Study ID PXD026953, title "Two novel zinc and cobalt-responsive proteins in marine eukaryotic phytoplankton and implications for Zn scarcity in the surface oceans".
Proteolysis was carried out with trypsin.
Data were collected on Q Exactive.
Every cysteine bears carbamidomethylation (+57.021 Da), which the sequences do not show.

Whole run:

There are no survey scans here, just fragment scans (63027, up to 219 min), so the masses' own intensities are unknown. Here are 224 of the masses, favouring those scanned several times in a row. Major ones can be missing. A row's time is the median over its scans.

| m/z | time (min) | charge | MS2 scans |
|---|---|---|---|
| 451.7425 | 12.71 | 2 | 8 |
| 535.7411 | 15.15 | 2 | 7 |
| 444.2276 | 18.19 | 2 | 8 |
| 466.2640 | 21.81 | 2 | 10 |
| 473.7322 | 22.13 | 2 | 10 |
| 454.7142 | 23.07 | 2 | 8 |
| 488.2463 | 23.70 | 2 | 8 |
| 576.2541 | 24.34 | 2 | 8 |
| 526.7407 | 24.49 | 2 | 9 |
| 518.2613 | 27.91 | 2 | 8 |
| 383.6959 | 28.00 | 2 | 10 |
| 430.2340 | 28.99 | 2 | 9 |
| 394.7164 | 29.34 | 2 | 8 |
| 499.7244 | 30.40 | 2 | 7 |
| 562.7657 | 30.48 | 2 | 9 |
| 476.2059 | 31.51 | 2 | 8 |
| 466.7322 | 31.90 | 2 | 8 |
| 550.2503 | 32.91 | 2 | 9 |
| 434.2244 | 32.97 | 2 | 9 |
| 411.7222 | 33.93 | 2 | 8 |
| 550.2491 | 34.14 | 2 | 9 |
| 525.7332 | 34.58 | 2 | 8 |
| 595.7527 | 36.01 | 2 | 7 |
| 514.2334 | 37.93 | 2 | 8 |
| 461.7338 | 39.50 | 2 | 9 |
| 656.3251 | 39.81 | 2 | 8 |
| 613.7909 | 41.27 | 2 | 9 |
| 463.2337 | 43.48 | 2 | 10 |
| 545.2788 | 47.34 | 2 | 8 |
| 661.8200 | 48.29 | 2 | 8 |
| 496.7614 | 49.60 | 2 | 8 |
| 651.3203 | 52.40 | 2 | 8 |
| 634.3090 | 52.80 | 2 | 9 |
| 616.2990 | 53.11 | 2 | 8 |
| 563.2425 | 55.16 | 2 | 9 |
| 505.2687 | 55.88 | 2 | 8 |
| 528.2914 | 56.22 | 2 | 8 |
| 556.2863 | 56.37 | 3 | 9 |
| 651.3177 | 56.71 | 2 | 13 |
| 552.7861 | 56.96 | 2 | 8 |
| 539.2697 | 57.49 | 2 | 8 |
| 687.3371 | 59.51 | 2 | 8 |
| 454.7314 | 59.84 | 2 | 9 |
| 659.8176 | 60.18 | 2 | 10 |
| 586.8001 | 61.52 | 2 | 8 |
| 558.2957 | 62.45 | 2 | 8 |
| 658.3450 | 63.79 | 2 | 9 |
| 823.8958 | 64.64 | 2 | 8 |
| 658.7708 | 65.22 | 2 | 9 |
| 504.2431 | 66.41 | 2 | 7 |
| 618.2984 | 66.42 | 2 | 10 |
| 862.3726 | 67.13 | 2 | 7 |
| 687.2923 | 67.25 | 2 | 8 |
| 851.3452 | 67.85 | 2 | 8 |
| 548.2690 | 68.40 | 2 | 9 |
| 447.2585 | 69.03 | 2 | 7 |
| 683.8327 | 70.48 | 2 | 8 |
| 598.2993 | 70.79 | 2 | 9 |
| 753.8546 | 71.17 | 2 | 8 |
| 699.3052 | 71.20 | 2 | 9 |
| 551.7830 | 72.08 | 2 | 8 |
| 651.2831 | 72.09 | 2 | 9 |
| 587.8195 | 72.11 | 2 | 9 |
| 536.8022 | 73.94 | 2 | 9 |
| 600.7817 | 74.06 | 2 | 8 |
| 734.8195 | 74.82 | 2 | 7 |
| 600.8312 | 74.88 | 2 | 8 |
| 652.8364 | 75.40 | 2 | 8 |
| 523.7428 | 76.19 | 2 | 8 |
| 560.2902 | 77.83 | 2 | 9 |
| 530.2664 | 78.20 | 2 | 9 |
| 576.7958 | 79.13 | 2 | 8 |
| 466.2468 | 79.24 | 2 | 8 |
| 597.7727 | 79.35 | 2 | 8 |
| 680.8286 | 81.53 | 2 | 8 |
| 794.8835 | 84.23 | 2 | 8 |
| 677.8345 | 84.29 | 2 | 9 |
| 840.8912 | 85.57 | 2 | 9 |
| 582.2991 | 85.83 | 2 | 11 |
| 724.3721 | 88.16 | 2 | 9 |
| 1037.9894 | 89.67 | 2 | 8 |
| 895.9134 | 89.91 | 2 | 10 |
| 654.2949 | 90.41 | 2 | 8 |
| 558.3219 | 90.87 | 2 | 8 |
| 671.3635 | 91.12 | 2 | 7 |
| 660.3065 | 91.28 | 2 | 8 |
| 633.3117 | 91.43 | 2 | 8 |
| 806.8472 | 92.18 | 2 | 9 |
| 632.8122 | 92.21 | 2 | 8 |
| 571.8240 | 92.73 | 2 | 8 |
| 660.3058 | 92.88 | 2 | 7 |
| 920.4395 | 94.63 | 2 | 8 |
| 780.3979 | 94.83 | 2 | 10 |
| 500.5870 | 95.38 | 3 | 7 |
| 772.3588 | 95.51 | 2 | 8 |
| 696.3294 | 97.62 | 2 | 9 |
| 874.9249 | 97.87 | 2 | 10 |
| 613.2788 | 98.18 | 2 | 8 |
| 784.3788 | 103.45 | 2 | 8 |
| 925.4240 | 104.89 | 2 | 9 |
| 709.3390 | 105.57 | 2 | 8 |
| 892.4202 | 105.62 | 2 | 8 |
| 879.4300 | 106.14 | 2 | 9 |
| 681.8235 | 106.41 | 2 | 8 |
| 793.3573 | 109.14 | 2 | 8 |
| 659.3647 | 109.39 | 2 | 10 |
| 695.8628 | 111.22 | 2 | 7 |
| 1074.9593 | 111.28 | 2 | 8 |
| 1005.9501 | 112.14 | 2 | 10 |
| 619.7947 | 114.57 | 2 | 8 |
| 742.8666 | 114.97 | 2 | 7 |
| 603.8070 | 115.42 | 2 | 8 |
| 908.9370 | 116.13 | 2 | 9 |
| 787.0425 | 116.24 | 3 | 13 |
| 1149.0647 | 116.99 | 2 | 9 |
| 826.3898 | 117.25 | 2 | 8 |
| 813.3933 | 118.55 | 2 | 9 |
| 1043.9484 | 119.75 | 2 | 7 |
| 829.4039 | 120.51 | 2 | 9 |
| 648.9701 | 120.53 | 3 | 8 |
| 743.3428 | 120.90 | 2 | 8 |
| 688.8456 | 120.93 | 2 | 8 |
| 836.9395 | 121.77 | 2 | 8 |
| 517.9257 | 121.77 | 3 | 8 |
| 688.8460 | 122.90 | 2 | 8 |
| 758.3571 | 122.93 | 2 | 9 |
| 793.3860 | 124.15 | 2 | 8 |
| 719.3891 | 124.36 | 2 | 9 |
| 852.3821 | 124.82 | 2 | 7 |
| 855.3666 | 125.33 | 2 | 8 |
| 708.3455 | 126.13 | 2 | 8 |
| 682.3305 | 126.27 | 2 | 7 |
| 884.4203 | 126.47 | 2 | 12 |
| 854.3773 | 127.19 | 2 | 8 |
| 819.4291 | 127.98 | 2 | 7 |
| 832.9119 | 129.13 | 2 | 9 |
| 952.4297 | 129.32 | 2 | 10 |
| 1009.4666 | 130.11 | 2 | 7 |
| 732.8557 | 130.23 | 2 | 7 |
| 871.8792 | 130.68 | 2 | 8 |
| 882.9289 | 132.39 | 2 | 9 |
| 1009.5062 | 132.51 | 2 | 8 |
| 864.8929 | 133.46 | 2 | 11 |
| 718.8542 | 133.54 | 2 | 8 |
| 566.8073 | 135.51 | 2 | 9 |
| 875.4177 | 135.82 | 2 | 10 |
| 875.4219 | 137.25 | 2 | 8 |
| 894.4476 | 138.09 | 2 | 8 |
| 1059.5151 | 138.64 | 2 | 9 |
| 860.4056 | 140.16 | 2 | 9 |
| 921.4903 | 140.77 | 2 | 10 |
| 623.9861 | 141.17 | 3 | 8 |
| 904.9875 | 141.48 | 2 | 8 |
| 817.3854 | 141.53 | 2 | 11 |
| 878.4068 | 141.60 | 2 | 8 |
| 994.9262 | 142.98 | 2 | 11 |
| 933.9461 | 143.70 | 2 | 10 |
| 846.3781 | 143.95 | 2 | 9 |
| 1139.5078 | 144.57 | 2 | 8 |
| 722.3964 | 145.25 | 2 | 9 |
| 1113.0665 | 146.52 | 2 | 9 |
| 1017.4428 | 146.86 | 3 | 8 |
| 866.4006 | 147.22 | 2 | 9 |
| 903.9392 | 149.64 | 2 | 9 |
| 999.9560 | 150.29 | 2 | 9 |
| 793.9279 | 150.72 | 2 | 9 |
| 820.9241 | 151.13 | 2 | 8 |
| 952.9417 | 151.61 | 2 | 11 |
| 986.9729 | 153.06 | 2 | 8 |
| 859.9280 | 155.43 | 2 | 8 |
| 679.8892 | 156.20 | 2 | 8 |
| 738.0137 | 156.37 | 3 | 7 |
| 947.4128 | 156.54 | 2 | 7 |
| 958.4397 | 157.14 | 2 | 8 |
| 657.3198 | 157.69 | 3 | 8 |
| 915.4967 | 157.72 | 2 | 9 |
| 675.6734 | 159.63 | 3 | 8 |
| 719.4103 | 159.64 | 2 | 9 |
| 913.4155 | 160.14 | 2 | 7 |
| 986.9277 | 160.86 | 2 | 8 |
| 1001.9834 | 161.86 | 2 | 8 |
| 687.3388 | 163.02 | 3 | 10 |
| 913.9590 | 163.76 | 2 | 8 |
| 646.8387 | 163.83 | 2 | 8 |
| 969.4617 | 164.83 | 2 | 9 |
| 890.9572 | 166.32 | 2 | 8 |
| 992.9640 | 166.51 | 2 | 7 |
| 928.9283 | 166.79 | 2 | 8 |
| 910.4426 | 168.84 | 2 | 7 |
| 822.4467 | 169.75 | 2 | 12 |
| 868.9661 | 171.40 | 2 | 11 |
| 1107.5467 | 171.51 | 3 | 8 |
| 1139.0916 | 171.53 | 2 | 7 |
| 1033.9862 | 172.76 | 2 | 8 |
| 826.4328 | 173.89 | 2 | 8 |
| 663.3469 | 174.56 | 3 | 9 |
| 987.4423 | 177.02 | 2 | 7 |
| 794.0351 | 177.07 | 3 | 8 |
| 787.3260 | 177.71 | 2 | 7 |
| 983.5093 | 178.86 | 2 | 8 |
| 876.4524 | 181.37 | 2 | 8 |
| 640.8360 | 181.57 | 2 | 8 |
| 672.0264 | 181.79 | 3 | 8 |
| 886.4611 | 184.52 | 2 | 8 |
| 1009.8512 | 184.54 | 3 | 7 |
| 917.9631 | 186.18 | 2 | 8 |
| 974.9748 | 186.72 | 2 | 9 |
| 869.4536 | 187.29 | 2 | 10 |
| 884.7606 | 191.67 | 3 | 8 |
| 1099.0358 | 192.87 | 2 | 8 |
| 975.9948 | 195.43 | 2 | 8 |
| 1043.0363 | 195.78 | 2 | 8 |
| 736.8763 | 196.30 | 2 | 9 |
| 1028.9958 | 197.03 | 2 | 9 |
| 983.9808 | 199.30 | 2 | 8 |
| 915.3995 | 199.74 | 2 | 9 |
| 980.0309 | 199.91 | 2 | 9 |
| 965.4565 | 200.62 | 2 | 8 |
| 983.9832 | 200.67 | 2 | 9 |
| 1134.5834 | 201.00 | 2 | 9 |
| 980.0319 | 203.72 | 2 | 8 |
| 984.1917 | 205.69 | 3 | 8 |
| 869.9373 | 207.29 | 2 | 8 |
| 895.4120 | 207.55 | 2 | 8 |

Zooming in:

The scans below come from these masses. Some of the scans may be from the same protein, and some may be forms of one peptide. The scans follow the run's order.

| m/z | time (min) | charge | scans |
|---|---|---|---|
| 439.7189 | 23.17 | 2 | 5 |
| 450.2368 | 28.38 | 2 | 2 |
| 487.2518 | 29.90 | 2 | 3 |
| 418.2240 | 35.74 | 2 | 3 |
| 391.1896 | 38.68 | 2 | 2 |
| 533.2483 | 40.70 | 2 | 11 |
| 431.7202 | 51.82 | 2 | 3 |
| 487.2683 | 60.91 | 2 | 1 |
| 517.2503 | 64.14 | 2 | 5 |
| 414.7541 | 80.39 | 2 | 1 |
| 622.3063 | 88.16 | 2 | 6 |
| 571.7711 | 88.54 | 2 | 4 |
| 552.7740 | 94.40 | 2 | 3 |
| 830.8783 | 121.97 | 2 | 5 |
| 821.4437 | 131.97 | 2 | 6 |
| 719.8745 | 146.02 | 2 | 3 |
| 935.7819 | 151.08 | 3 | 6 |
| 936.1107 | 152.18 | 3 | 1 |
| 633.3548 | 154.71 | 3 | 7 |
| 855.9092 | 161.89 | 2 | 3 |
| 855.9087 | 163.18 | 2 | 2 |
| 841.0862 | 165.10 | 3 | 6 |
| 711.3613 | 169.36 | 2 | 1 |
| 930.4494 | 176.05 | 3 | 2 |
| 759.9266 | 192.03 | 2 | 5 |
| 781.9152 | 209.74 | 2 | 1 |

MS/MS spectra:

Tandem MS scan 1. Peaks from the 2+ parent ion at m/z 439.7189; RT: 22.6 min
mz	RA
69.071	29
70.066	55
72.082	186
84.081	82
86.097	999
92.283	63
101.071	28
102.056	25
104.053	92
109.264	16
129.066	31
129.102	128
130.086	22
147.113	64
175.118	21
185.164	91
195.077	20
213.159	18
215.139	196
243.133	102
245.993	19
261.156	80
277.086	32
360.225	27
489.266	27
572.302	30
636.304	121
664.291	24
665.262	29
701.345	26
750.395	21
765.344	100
Peptide call: IEM[Oxidation]EVNK 99%
Peaks accounted for: 72.082: imm V, 84.081: imm K-NH3, 86.097: imm L/I, 102.056: imm E, 104.053: imm M, 129.102: y(1)-H2O, 130.086: y(1)-NH3, 147.113: y(1), 215.139: a(2), 243.133: b(2), 261.156: y(2), 277.086: EM[Oxidation] internal, 360.225: y(3), 489.266: y(4), 572.302: y(5)-CH4SO, 636.304: y(5), 701.345: y(6)-CH4SO, 765.344: y(6)

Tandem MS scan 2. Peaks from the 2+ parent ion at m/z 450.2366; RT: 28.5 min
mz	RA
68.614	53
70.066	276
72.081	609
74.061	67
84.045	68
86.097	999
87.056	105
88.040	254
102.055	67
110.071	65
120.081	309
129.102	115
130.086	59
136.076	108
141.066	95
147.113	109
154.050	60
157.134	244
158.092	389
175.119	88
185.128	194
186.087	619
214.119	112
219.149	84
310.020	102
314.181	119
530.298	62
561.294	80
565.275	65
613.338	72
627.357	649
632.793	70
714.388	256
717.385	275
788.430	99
Peptide call: NASPNQLR 65%; alternatively none of these 35%
Peaks accounted for: 70.066: imm P, 84.045: imm Q-NH3, 86.097: imm L/I, 87.056: a(1), 158.092: a(2), 175.119: y(1), 186.087: b(2), 314.181: y(5)^2, 530.298: y(4), 627.357: y(5), 714.388: y(6)

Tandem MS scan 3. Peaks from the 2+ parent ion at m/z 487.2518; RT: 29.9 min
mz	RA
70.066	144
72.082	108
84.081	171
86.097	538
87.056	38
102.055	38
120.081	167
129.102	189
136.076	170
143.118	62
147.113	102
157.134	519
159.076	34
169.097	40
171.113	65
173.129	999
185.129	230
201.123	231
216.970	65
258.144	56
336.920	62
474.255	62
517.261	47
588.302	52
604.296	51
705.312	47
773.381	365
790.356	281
Peptide call: SLGQNPTEK 90%
Peaks accounted for: 70.066: imm P, 84.081: imm K-NH3, 86.097: imm L/I, 87.056: imm N, 102.055: imm E, 129.102: y(1)-H2O, 143.118: LG-CO internal, 147.113: y(1), 171.113: LG internal, 173.129: a(2), 201.123: b(2), 258.144: b(3), 474.255: y(4), 588.302: y(5), 773.381: y(7)

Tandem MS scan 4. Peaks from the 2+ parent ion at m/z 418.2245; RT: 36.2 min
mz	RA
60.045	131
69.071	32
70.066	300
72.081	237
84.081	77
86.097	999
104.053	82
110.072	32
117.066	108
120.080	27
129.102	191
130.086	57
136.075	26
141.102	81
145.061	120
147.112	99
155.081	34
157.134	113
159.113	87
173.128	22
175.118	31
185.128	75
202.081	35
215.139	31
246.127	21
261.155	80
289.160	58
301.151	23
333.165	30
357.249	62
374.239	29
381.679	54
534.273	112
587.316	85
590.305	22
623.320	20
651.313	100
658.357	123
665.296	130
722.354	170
Peptide call: RM[Oxidation]SAIGGK 40%; alternatively none of these 60%
Peaks accounted for: 60.045: imm S, 84.081: imm K-NH3, 86.097: imm L/I, 104.053: imm M, 129.102: y(1)-H2O, 130.086: y(1)-NH3, 147.112: y(1), 261.155: y(3), 374.239: y(4)

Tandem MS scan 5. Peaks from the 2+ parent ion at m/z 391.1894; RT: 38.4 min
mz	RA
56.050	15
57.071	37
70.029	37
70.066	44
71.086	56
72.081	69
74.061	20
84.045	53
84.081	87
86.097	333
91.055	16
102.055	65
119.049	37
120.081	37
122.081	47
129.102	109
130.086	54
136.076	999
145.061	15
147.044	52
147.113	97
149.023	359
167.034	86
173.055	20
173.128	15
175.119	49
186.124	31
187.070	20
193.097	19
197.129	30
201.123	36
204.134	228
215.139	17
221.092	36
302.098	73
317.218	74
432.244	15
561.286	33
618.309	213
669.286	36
Peptide call: YGEDLGK 99%
Peaks accounted for: 84.045: imm E-H2O, 84.081: imm K-NH3, 86.097: imm L/I, 102.055: imm E, 129.102: y(1)-H2O, 130.086: y(1)-NH3, 136.076: imm Y, 147.113: y(1), 186.124: y(2)-H2O, 187.070: GE internal, 193.097: a(2), 204.134: y(2), 221.092: b(2), 302.098: GED internal, 317.218: y(3), 432.244: y(4), 561.286: y(5), 618.309: y(6)

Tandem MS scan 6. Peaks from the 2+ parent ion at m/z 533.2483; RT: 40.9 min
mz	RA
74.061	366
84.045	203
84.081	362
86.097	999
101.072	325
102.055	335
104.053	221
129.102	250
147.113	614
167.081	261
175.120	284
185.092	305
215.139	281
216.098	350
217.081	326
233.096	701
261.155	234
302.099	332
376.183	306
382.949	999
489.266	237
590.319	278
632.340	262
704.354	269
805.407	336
Peptide call: EMTNTIDGGK 99%
Peaks accounted for: 74.061: imm T, 84.045: imm E-H2O, 84.081: imm K-NH3, 86.097: imm L/I, 102.055: a(1), 104.053: imm M, 129.102: y(1)-H2O, 147.113: y(1), 215.139: TI internal, 216.098: TN internal, 233.096: a(2), 261.155: y(3), 376.183: y(4), 489.266: y(5), 590.319: y(6), 704.354: y(7), 805.407: y(8)

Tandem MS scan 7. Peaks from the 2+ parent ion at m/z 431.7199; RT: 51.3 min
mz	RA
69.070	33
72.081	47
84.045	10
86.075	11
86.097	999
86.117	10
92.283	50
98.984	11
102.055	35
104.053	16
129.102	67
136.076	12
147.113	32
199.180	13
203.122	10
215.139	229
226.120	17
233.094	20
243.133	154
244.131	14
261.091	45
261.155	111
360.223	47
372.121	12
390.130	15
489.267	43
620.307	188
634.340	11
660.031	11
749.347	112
Against scan 1, the neutral mass is about 16.00 Da lighter. The peaks in common include that scan's b(2), y(1), y(2), y(3) and y(4). Moved by the same mass: that scan's y(5) to 620.307, y(6) to 749.347.
Peptide call: IEMEVNK 99%
Peaks accounted for: 72.081: imm V, 84.045: imm E-H2O, 86.097: imm L/I, 102.055: imm E, 104.053: imm M, 129.102: y(1)-H2O, 147.113: y(1), 215.139: a(2), 233.094: EM-CO internal, 243.133: b(2), 244.131: y(2)-NH3, 261.091: EM internal, 261.155: y(2), 360.223: y(3), 372.121: EME-H2O internal, 390.130: EME internal, 489.267: y(4), 620.307: y(5), 749.347: y(6)

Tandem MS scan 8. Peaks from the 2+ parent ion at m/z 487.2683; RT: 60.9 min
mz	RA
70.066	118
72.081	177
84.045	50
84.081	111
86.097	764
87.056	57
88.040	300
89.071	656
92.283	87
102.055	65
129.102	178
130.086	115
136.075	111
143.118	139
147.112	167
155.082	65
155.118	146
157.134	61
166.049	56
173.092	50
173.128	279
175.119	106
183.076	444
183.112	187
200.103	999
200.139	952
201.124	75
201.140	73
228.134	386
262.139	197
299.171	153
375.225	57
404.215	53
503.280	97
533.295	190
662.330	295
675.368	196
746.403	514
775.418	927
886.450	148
Peptide call: NLATAVGAEK 99%
Peaks accounted for: 72.081: imm V, 84.045: imm E-H2O, 84.081: imm K-NH3, 86.097: imm L/I, 87.056: a(1), 102.055: imm E, 129.102: y(1)-H2O, 130.086: y(1)-NH3, 147.112: y(1), 200.139: a(2), 228.134: b(2), 299.171: b(3), 404.215: y(4), 503.280: y(5), 675.368: y(7), 746.403: y(8)

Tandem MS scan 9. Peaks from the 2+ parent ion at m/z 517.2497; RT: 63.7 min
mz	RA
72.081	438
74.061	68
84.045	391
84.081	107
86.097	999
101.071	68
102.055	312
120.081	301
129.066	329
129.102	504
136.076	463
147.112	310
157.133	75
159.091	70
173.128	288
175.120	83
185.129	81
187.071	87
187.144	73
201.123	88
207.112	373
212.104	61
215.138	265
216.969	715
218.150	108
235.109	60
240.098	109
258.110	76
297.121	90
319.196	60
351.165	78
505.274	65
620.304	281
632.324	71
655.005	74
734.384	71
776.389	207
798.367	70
Peptide call: EQGVDWTAK 99%
Peaks accounted for: 72.081: imm V, 74.061: imm T, 84.045: imm E-H2O, 84.081: imm K-NH3, 101.071: imm Q, 102.055: a(1), 129.102: y(1)-H2O, 147.112: y(1), 159.091: imm W, 201.123: y(2)-NH3, 218.150: y(2), 240.098: b(2)-H2O, 258.110: b(2), 297.121: b(3)-H2O, 319.196: y(3), 505.274: y(4), 620.304: y(5), 776.389: y(7)

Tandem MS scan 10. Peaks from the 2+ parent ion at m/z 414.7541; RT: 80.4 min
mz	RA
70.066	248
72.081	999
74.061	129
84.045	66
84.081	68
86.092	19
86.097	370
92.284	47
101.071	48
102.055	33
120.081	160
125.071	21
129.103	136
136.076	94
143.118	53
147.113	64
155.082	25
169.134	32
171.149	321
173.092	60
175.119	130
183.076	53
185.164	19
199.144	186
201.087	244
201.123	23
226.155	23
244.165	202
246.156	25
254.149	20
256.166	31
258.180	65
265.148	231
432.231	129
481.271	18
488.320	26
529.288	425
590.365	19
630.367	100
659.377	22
Peptide call: VVVVGMPK 55%; alternatively none of these 45%
Peaks accounted for: 70.066: imm P, 72.081: imm V, 84.081: imm K-NH3, 129.103: y(1)-H2O, 147.113: y(1), 171.149: a(2), 199.144: b(2), 226.155: y(2)-H2O, 244.165: y(2), 256.166: VVG internal, 432.231: y(4), 630.367: y(6)

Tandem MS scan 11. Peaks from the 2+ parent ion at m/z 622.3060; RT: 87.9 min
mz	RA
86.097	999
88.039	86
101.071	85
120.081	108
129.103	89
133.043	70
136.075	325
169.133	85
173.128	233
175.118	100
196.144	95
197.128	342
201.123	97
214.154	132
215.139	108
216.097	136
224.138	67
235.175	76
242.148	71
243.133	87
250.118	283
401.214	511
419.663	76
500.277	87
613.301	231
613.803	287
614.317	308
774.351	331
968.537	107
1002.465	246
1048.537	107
Peptide call: QLDLCNVPER 99%
Peaks accounted for: 86.097: imm L/I, 88.039: imm D, 101.071: a(1), 133.043: imm C(cam), 169.133: VP-CO internal, 175.118: y(1), 197.128: VP internal, 214.154: a(2), 224.138: b(2)-H2O, 242.148: b(2), 401.214: y(3), 500.277: y(4), 613.301: precursor-H2O^2, 613.803: precursor-NH3^2, 614.317: y(5), 774.351: y(6), 1002.465: y(8)

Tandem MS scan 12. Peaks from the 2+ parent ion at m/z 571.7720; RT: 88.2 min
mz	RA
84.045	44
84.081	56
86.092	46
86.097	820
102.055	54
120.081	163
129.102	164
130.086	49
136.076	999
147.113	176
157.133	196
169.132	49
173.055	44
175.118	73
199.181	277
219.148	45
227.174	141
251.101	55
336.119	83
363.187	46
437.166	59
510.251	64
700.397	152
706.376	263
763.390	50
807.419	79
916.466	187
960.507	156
Peptide call: DGYTPVFTDK 99%
Peaks accounted for: 84.081: imm K-NH3, 120.081: imm F, 129.102: y(1)-H2O, 130.086: y(1)-NH3, 136.076: imm Y, 147.113: y(1), 173.055: b(2), 336.119: b(3), 363.187: y(3), 437.166: b(4), 510.251: y(4), 706.376: y(6), 807.419: y(7)

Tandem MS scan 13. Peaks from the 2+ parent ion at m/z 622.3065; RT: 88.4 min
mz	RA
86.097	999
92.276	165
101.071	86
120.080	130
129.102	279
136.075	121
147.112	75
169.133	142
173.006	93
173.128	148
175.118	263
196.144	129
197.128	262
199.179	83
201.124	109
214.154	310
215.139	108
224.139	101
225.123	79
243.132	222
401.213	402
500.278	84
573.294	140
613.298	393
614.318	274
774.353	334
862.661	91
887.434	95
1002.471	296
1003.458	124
Same precursor as scan 11. The peaks in common include scan 11's y(1), y(3), y(4), y(5), y(6) and y(8).
Peptide call: QLDLCNVPER 99%
Peaks accounted for: 86.097: imm L/I, 101.071: a(1), 169.133: VP-CO internal, 175.118: y(1), 197.128: VP internal, 214.154: a(2), 224.139: b(2)-H2O, 225.123: b(2)-NH3, 401.213: y(3), 500.278: y(4), 613.298: precursor-H2O^2, 614.318: y(5), 774.353: y(6), 887.434: y(7), 1002.471: y(8)

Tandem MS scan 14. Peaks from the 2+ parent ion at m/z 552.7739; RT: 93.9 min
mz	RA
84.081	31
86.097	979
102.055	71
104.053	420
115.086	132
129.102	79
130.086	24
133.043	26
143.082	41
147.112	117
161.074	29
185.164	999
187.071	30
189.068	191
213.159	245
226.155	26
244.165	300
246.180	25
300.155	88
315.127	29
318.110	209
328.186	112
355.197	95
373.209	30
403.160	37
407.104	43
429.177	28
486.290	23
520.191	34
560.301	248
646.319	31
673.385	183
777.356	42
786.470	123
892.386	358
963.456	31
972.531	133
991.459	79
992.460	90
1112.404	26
Peptide call: LVDMCIEPK 99%
Peaks accounted for: 84.081: imm K-NH3, 86.097: imm L/I, 102.055: imm E, 104.053: imm M, 129.102: y(1)-H2O, 130.086: y(1)-NH3, 133.043: imm C(cam), 147.112: y(1), 185.164: a(2), 213.159: b(2), 226.155: y(2)-H2O, 244.165: y(2), 328.186: b(3), 355.197: y(3)-H2O, 373.209: y(3), 403.160: CIE internal, 407.104: DMC internal, 486.290: y(4), 520.191: DMCI internal, 646.319: y(5), 777.356: y(6), 892.386: y(7), 991.459: y(8), 992.460: y(8)+i
Probable second peptide in the scan: MGELLGQEVK (2+, m/z 552.29): 189.068: b(2), 246.180: y(2), 318.110: b(3), 560.301: y(5), 673.385: y(6), 786.470: y(7), 972.531: y(9)

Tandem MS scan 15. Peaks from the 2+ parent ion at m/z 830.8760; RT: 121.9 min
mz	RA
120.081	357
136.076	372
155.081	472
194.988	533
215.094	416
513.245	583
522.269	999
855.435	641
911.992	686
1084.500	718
Peptide call: PGFQM[Oxidation]GGDFSVPSYR 90%
Peaks accounted for: 120.081: imm F, 136.076: imm Y, 155.081: b(2), 513.245: b(5)-CH4SO, 522.269: y(4), 855.435: y(7), 1084.500: y(10)

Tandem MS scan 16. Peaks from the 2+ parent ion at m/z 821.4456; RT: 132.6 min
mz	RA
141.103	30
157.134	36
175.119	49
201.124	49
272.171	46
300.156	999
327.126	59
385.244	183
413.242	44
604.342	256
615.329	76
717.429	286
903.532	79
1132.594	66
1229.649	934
Peptide call: IADLPDNSVIGTASLR 90%
Peaks accounted for: 157.134: a(2), 175.119: y(1), 201.124: SL internal, 300.156: b(3), 385.244: a(4), 413.242: b(4), 604.342: y(6), 615.329: y(12)^2, 717.429: y(7), 903.532: y(9), 1132.594: y(11), 1229.649: y(12)

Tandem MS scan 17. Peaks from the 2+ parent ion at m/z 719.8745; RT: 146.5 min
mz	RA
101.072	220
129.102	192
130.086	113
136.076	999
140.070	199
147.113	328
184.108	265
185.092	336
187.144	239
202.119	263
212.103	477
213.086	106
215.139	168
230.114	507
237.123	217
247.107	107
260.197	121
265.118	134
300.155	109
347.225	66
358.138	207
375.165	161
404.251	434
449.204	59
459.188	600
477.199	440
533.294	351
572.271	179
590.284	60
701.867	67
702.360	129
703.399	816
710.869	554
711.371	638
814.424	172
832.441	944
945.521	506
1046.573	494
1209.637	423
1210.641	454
Peptide call: QTYTLEGIEGSLK 99%
Peaks accounted for: 101.072: a(1), 129.102: y(1)-H2O, 130.086: y(1)-NH3, 136.076: imm Y, 147.113: y(1), 187.144: TL-CO internal, 202.119: a(2), 212.103: b(2)-H2O, 213.086: b(2)-NH3, 215.139: TL internal, 230.114: b(2), 237.123: TY-CO internal, 247.107: TY-H2O internal, 260.197: y(2), 265.118: TY internal, 300.155: LEG internal, 375.165: b(3)-H2O, 404.251: y(4), 477.199: b(4)-NH3, 533.294: y(5), 590.284: b(5)-NH3, 703.399: y(7), 710.869: precursor-H2O^2, 711.371: precursor-H2O^2+i, 814.424: y(8)-H2O, 832.441: y(8), 945.521: y(9), 1046.573: y(10), 1209.637: y(11), 1210.641: y(11)+i

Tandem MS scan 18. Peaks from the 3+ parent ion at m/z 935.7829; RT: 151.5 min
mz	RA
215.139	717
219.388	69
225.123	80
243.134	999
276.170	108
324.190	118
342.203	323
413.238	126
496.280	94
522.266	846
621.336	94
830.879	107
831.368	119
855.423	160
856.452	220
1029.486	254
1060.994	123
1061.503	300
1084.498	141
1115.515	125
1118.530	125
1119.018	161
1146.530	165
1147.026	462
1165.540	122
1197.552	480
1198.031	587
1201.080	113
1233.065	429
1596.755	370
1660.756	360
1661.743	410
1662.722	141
Against scan 15, the neutral mass is about 1144.59 Da heavier. The peaks in common include that scan's y(4), y(7) and y(10).
Peptide call: ELVATGNGGAFKPGFQM[Oxidation]GGDFSVPSYR 90%
Peaks accounted for: 215.139: a(2), 225.123: b(2)-H2O, 243.134: b(2), 276.170: FK internal, 324.190: b(3)-H2O, 342.203: b(3), 413.238: b(4), 496.280: b(5)-H2O, 522.266: y(4), 621.336: y(5), 830.879: y(15)^2, 855.423: y(7), 1060.994: y(20)^2, 1061.503: y(20)^2+i, 1084.498: y(10), 1146.530: y(22)^2, 1660.756: y(15)

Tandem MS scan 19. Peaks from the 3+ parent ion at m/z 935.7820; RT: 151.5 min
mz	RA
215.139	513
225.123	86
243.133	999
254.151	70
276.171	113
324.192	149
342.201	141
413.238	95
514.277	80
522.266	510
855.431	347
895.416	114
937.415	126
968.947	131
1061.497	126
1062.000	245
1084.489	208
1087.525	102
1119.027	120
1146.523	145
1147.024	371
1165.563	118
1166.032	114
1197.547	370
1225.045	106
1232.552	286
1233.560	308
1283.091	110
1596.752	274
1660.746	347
The same precursor as scan 18 and at about the same time. The peaks in common include that scan's b(2), b(3), b(4), y(4), y(7), y(10), y(15) and y(22)^2.
Peptide call: ELVATGNGGAFKPGFQM[Oxidation]GGDFSVPSYR 90%
Peaks accounted for: 215.139: a(2), 225.123: b(2)-H2O, 243.133: b(2), 276.171: FK internal, 324.192: b(3)-H2O, 342.201: b(3), 413.238: b(4), 514.277: b(5), 522.266: y(4), 855.431: y(7), 1084.489: y(10), 1146.523: y(22)^2, 1147.024: y(22)^2+i, 1232.552: y(24)^2, 1660.746: y(15)

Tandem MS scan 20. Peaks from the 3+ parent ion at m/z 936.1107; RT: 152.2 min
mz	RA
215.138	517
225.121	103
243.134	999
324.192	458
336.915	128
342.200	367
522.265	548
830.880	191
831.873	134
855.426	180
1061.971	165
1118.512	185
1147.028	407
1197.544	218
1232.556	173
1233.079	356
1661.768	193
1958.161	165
Compared with scan 18, this peptide measures about 0.98 Da heavier. The peaks in common include scan 18's b(2), b(3), y(4), y(7) and y(15)^2. Shifted by that mass, divided by the ion's charge: scan 18's y(22)^2 to 1147.028.
Peptide call: ELVATGN[Deamidated]GGAFKPGFQM[Oxidation]GGDFSVPSYR 70%; alternatively ELVATGN[Deamidated]GGAFKP[Oxidation]GFQMGGDFSVPSYR 15%; alternatively none of these 15%
Peaks accounted for (first sequence): 215.138: a(2), 225.121: b(2)-H2O, 243.134: b(2), 324.192: b(3)-H2O, 342.200: b(3), 522.265: y(4), 830.880: y(15)^2, 855.426: y(7), 1118.512: y(21)^2, 1147.028: y(22)^2, 1197.544: y(23)^2, 1233.079: y(24)^2

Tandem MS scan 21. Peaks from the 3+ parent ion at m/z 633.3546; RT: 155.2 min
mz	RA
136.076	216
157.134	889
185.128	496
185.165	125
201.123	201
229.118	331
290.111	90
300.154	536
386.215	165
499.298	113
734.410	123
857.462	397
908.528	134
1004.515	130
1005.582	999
Peptide call: ALDLELTHPGPVGVLGPGR 90%
Peaks accounted for: 157.134: a(2), 185.128: b(2), 201.123: LD-CO internal, 229.118: LD internal, 300.154: b(3), 386.215: y(4), 499.298: y(5), 734.410: y(15)-H2O^2, 857.462: y(17)^2, 908.528: y(10), 1005.582: y(11)

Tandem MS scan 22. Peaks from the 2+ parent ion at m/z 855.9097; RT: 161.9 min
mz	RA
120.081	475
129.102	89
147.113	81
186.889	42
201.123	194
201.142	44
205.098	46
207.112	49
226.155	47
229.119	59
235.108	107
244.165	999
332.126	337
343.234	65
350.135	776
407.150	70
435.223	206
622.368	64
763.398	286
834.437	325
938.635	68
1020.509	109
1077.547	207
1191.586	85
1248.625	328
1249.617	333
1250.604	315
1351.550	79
Peptide call: FSDIGNGWAGSFEVPK 99%
Peaks accounted for: 120.081: imm F, 129.102: y(1)-H2O, 147.113: y(1), 201.123: DI-CO internal, 207.112: a(2), 226.155: y(2)-H2O, 229.119: DI internal, 235.108: b(2), 244.165: y(2), 332.126: b(3)-H2O, 343.234: y(3), 350.135: b(3), 763.398: y(7), 834.437: y(8), 1020.509: y(9), 1191.586: y(11), 1351.550: b(13)-NH3

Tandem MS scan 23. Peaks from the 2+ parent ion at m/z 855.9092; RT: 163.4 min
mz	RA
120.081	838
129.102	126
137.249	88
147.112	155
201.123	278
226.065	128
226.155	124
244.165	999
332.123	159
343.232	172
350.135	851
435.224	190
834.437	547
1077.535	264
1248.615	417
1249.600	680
Same precursor as scan 22, but 2 min later. Shared peaks include that scan's b(3), y(1), y(2), y(3) and y(8).
Peptide call: FSDIGNGWAGSFEVPK 90%
Peaks accounted for: 120.081: imm F, 129.102: y(1)-H2O, 147.112: y(1), 226.155: y(2)-H2O, 244.165: y(2), 332.123: b(3)-H2O, 343.232: y(3), 350.135: b(3), 834.437: y(8), 1077.535: y(10), 1248.615: y(12)

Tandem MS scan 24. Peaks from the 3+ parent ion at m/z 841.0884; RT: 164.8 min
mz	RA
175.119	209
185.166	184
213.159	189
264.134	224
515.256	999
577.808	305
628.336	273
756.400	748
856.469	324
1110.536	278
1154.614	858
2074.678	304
Peptide call: IVFTEEEGIDYAPTTVQLPGGER 90%
Peaks accounted for: 175.119: y(1), 185.166: a(2), 213.159: b(2), 515.256: y(5), 577.808: y(11)^2, 628.336: y(6), 756.400: y(7), 1154.614: y(11)

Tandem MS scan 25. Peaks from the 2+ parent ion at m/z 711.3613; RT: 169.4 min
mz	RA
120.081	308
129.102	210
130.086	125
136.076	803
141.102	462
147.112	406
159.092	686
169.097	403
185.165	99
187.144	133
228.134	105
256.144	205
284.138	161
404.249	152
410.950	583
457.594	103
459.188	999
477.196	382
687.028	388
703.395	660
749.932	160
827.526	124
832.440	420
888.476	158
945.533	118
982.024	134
Against scan 17, this peptide measures about 17.03 Da lighter. Shared peaks include scan 17's y(1), y(4), y(7) and y(8).
Peptide call: [Gln->pyro-Glu]-QTYTLEGIEGSLK 90%
Peaks accounted for: 129.102: y(1)-H2O, 130.086: y(1)-NH3, 136.076: imm Y, 147.112: y(1), 404.249: y(4), 459.188: b(4)-H2O, 477.196: b(4), 703.395: y(7), 832.440: y(8)

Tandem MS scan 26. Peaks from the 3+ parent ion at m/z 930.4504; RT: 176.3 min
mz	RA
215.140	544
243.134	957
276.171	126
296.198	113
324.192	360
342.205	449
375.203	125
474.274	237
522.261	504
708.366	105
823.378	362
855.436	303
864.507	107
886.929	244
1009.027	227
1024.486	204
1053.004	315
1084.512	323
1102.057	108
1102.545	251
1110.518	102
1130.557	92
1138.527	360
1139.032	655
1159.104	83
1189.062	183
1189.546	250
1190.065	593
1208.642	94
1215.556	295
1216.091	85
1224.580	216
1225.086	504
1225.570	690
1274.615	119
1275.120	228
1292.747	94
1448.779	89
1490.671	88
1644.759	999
Relative to scan 19, this peptide measures about 15.99 Da lighter. Recurring here: that scan's b(2), b(3), y(4), y(7) and y(10). Shifted by that mass, divided by the ion's charge: that scan's y(15) to 1644.759, y(22)^2 to 1138.527, y(24)^2 to 1224.580.
Peptide call: ELVATGNGGAFKPGFQMGGDFSVPSYR 99%
Peaks accounted for: 215.140: a(2), 243.134: b(2), 276.171: FK internal, 324.192: b(3)-H2O, 342.205: b(3), 522.261: y(4), 708.366: y(6), 855.436: y(7), 886.929: y(16)^2, 1024.486: y(19)^2, 1053.004: y(20)^2, 1084.512: y(10), 1138.527: y(22)^2, 1139.032: y(22)^2+i, 1189.062: y(23)^2, 1215.556: y(11), 1224.580: y(24)^2, 1225.086: y(24)^2+i, 1490.671: y(13), 1644.759: y(15)

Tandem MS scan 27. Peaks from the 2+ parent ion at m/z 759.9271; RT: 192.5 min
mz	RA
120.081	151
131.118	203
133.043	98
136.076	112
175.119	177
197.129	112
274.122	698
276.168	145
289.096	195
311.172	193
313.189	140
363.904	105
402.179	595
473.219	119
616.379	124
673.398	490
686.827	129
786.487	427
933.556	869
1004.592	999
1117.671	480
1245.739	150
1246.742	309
Peptide call: ICQLAFLGQIVTR 80%; alternatively ICQLAFLGNIITR 5%
Peaks accounted for (first sequence): 120.081: imm F, 133.043: imm C(cam), 175.119: y(1), 274.122: b(2), 276.168: y(2), 289.096: CQ internal, 313.189: QLA internal, 402.179: b(3), 473.219: CQLA internal, 616.379: y(5), 673.398: y(6), 786.487: y(7), 933.556: y(8), 1004.592: y(9), 1117.671: y(10), 1245.739: y(11)

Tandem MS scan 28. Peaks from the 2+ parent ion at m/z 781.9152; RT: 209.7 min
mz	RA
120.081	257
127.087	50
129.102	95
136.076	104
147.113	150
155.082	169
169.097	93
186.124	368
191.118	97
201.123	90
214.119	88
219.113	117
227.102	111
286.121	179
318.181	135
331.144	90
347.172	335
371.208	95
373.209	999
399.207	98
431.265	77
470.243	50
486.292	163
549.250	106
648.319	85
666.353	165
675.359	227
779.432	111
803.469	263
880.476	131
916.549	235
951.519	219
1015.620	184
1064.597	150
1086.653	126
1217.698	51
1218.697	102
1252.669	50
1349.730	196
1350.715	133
Peptide call: NVPGMLATISDVFAK 99%
Peaks accounted for: 120.081: imm F, 129.102: y(1)-H2O, 147.113: y(1), 186.124: a(2), 201.123: y(2)-NH3, 214.119: b(2), 286.121: PGM internal, 318.181: VFA internal, 399.207: PGML internal, 470.243: PGMLA internal, 666.353: y(6), 675.359: y(13)^2, 779.432: y(7), 880.476: y(8), 951.519: y(9), 1064.597: y(10), 1252.669: y(12), 1349.730: y(13)
Probable second peptide in the scan: FAQMAVLGFIIPEK (2+, m/z 782.43): 219.113: b(2), 347.172: b(3), 373.209: y(3), 486.292: y(4), 549.250: b(5), 648.319: b(6), 803.469: y(7), 916.549: y(8), 1015.620: y(9), 1086.653: y(10), 1217.698: y(11)

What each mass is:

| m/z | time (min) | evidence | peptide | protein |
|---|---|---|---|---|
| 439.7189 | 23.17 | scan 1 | IEM[Oxidation]EVNK | PsbO |
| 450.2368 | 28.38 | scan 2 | NASPNQLR (uncertain) | ferredoxin--NADP(+) reductase (B8C4K5), if the peptide is right |
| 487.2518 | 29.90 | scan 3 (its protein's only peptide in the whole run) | SLGQNPTEK | Calmodulin (B5YMJ5) (rests on one peptide) |
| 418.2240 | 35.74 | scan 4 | RM[Oxidation]SAIGGK (only a guess) | - |
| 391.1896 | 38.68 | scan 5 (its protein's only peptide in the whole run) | YGEDLGK | DnaJ-like protein C11 C-terminal domain-containing protein (B5Y5E7) (rests on one peptide) |
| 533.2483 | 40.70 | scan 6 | EMTNTIDGGK | ferredoxin--NADP(+) reductase (B8C4K5) |
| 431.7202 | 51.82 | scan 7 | IEMEVNK | PsbO |
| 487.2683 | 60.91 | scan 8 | NLATAVGAEK | PFK2 |
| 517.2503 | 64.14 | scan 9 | EQGVDWTAK | ferredoxin--NADP(+) reductase (B8C4K5) |
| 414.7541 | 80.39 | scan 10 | VVVVGMPK (uncertain) | PFK2, if the peptide is right |
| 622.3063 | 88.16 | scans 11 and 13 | QLDLCNVPER | ASA |
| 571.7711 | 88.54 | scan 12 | DGYTPVFTDK | ASA |
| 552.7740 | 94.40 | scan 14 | LVDMCIEPK | PsbO |
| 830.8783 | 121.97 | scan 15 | PGFQM[Oxidation]GGDFSVPSYR | PsbO |
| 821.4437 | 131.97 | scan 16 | IADLPDNSVIGTASLR | PbgD |
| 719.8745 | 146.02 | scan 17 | QTYTLEGIEGSLK | PsbO |
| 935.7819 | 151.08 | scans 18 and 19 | ELVATGNGGAFKPGFQM[Oxidation]GGDFSVPSYR | PsbO |
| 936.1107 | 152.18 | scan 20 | ELVATGN[Deamidated]GGAFKPGFQM[Oxidation]GGDFSVPSYR (site uncertain) | PsbO |
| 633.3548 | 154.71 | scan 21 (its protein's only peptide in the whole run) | ALDLELTHPGPVGVLGPGR | Redoxin domain-containing protein (B8CEJ4) (rests on one peptide) |
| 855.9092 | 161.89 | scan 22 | FSDIGNGWAGSFEVPK | Lhcf5 |
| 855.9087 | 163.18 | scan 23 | FSDIGNGWAGSFEVPK | Lhcf5 |
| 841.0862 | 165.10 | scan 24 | IVFTEEEGIDYAPTTVQLPGGER | PsbO |
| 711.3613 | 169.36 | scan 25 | [Gln->pyro-Glu]-QTYTLEGIEGSLK | PsbO |
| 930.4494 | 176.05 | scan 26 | ELVATGNGGAFKPGFQMGGDFSVPSYR | PsbO |
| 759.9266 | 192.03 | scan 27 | ICQLAFLGQIVTR (uncertain) | - |
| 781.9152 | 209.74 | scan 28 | NVPGMLATISDVFAK | phosphoglycerate dehydrogenase (B8C3X1) |

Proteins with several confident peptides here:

- Scans 1, 7, 14, 15, 17, 18, 19, 20, 24, 25 and 26: 6 peptides of Oxygen-evolving enhancer protein 1 (PsbO, B8C4I5, Thalassiosira pseudonana). These scans cover residues 98-106, 133-145, 151-173, 182-208 and 258-264 of its 305 residues.
- Scans 6 and 9: 2 peptides of ferredoxin--NADP(+) reductase (THAPSDRAFT_34592, B8C4K5, Thalassiosira pseudonana). These scans cover residues 216-225 and 271-279 of its 294 residues. Scan 2 may belong here too.
- Scans 11, 12 and 13: 2 peptides of Aspartate-ammonia ligase (ASA, B8CCA0, Thalassiosira pseudonana). These scans cover residues 4-13 and 272-281 of its 356 residues.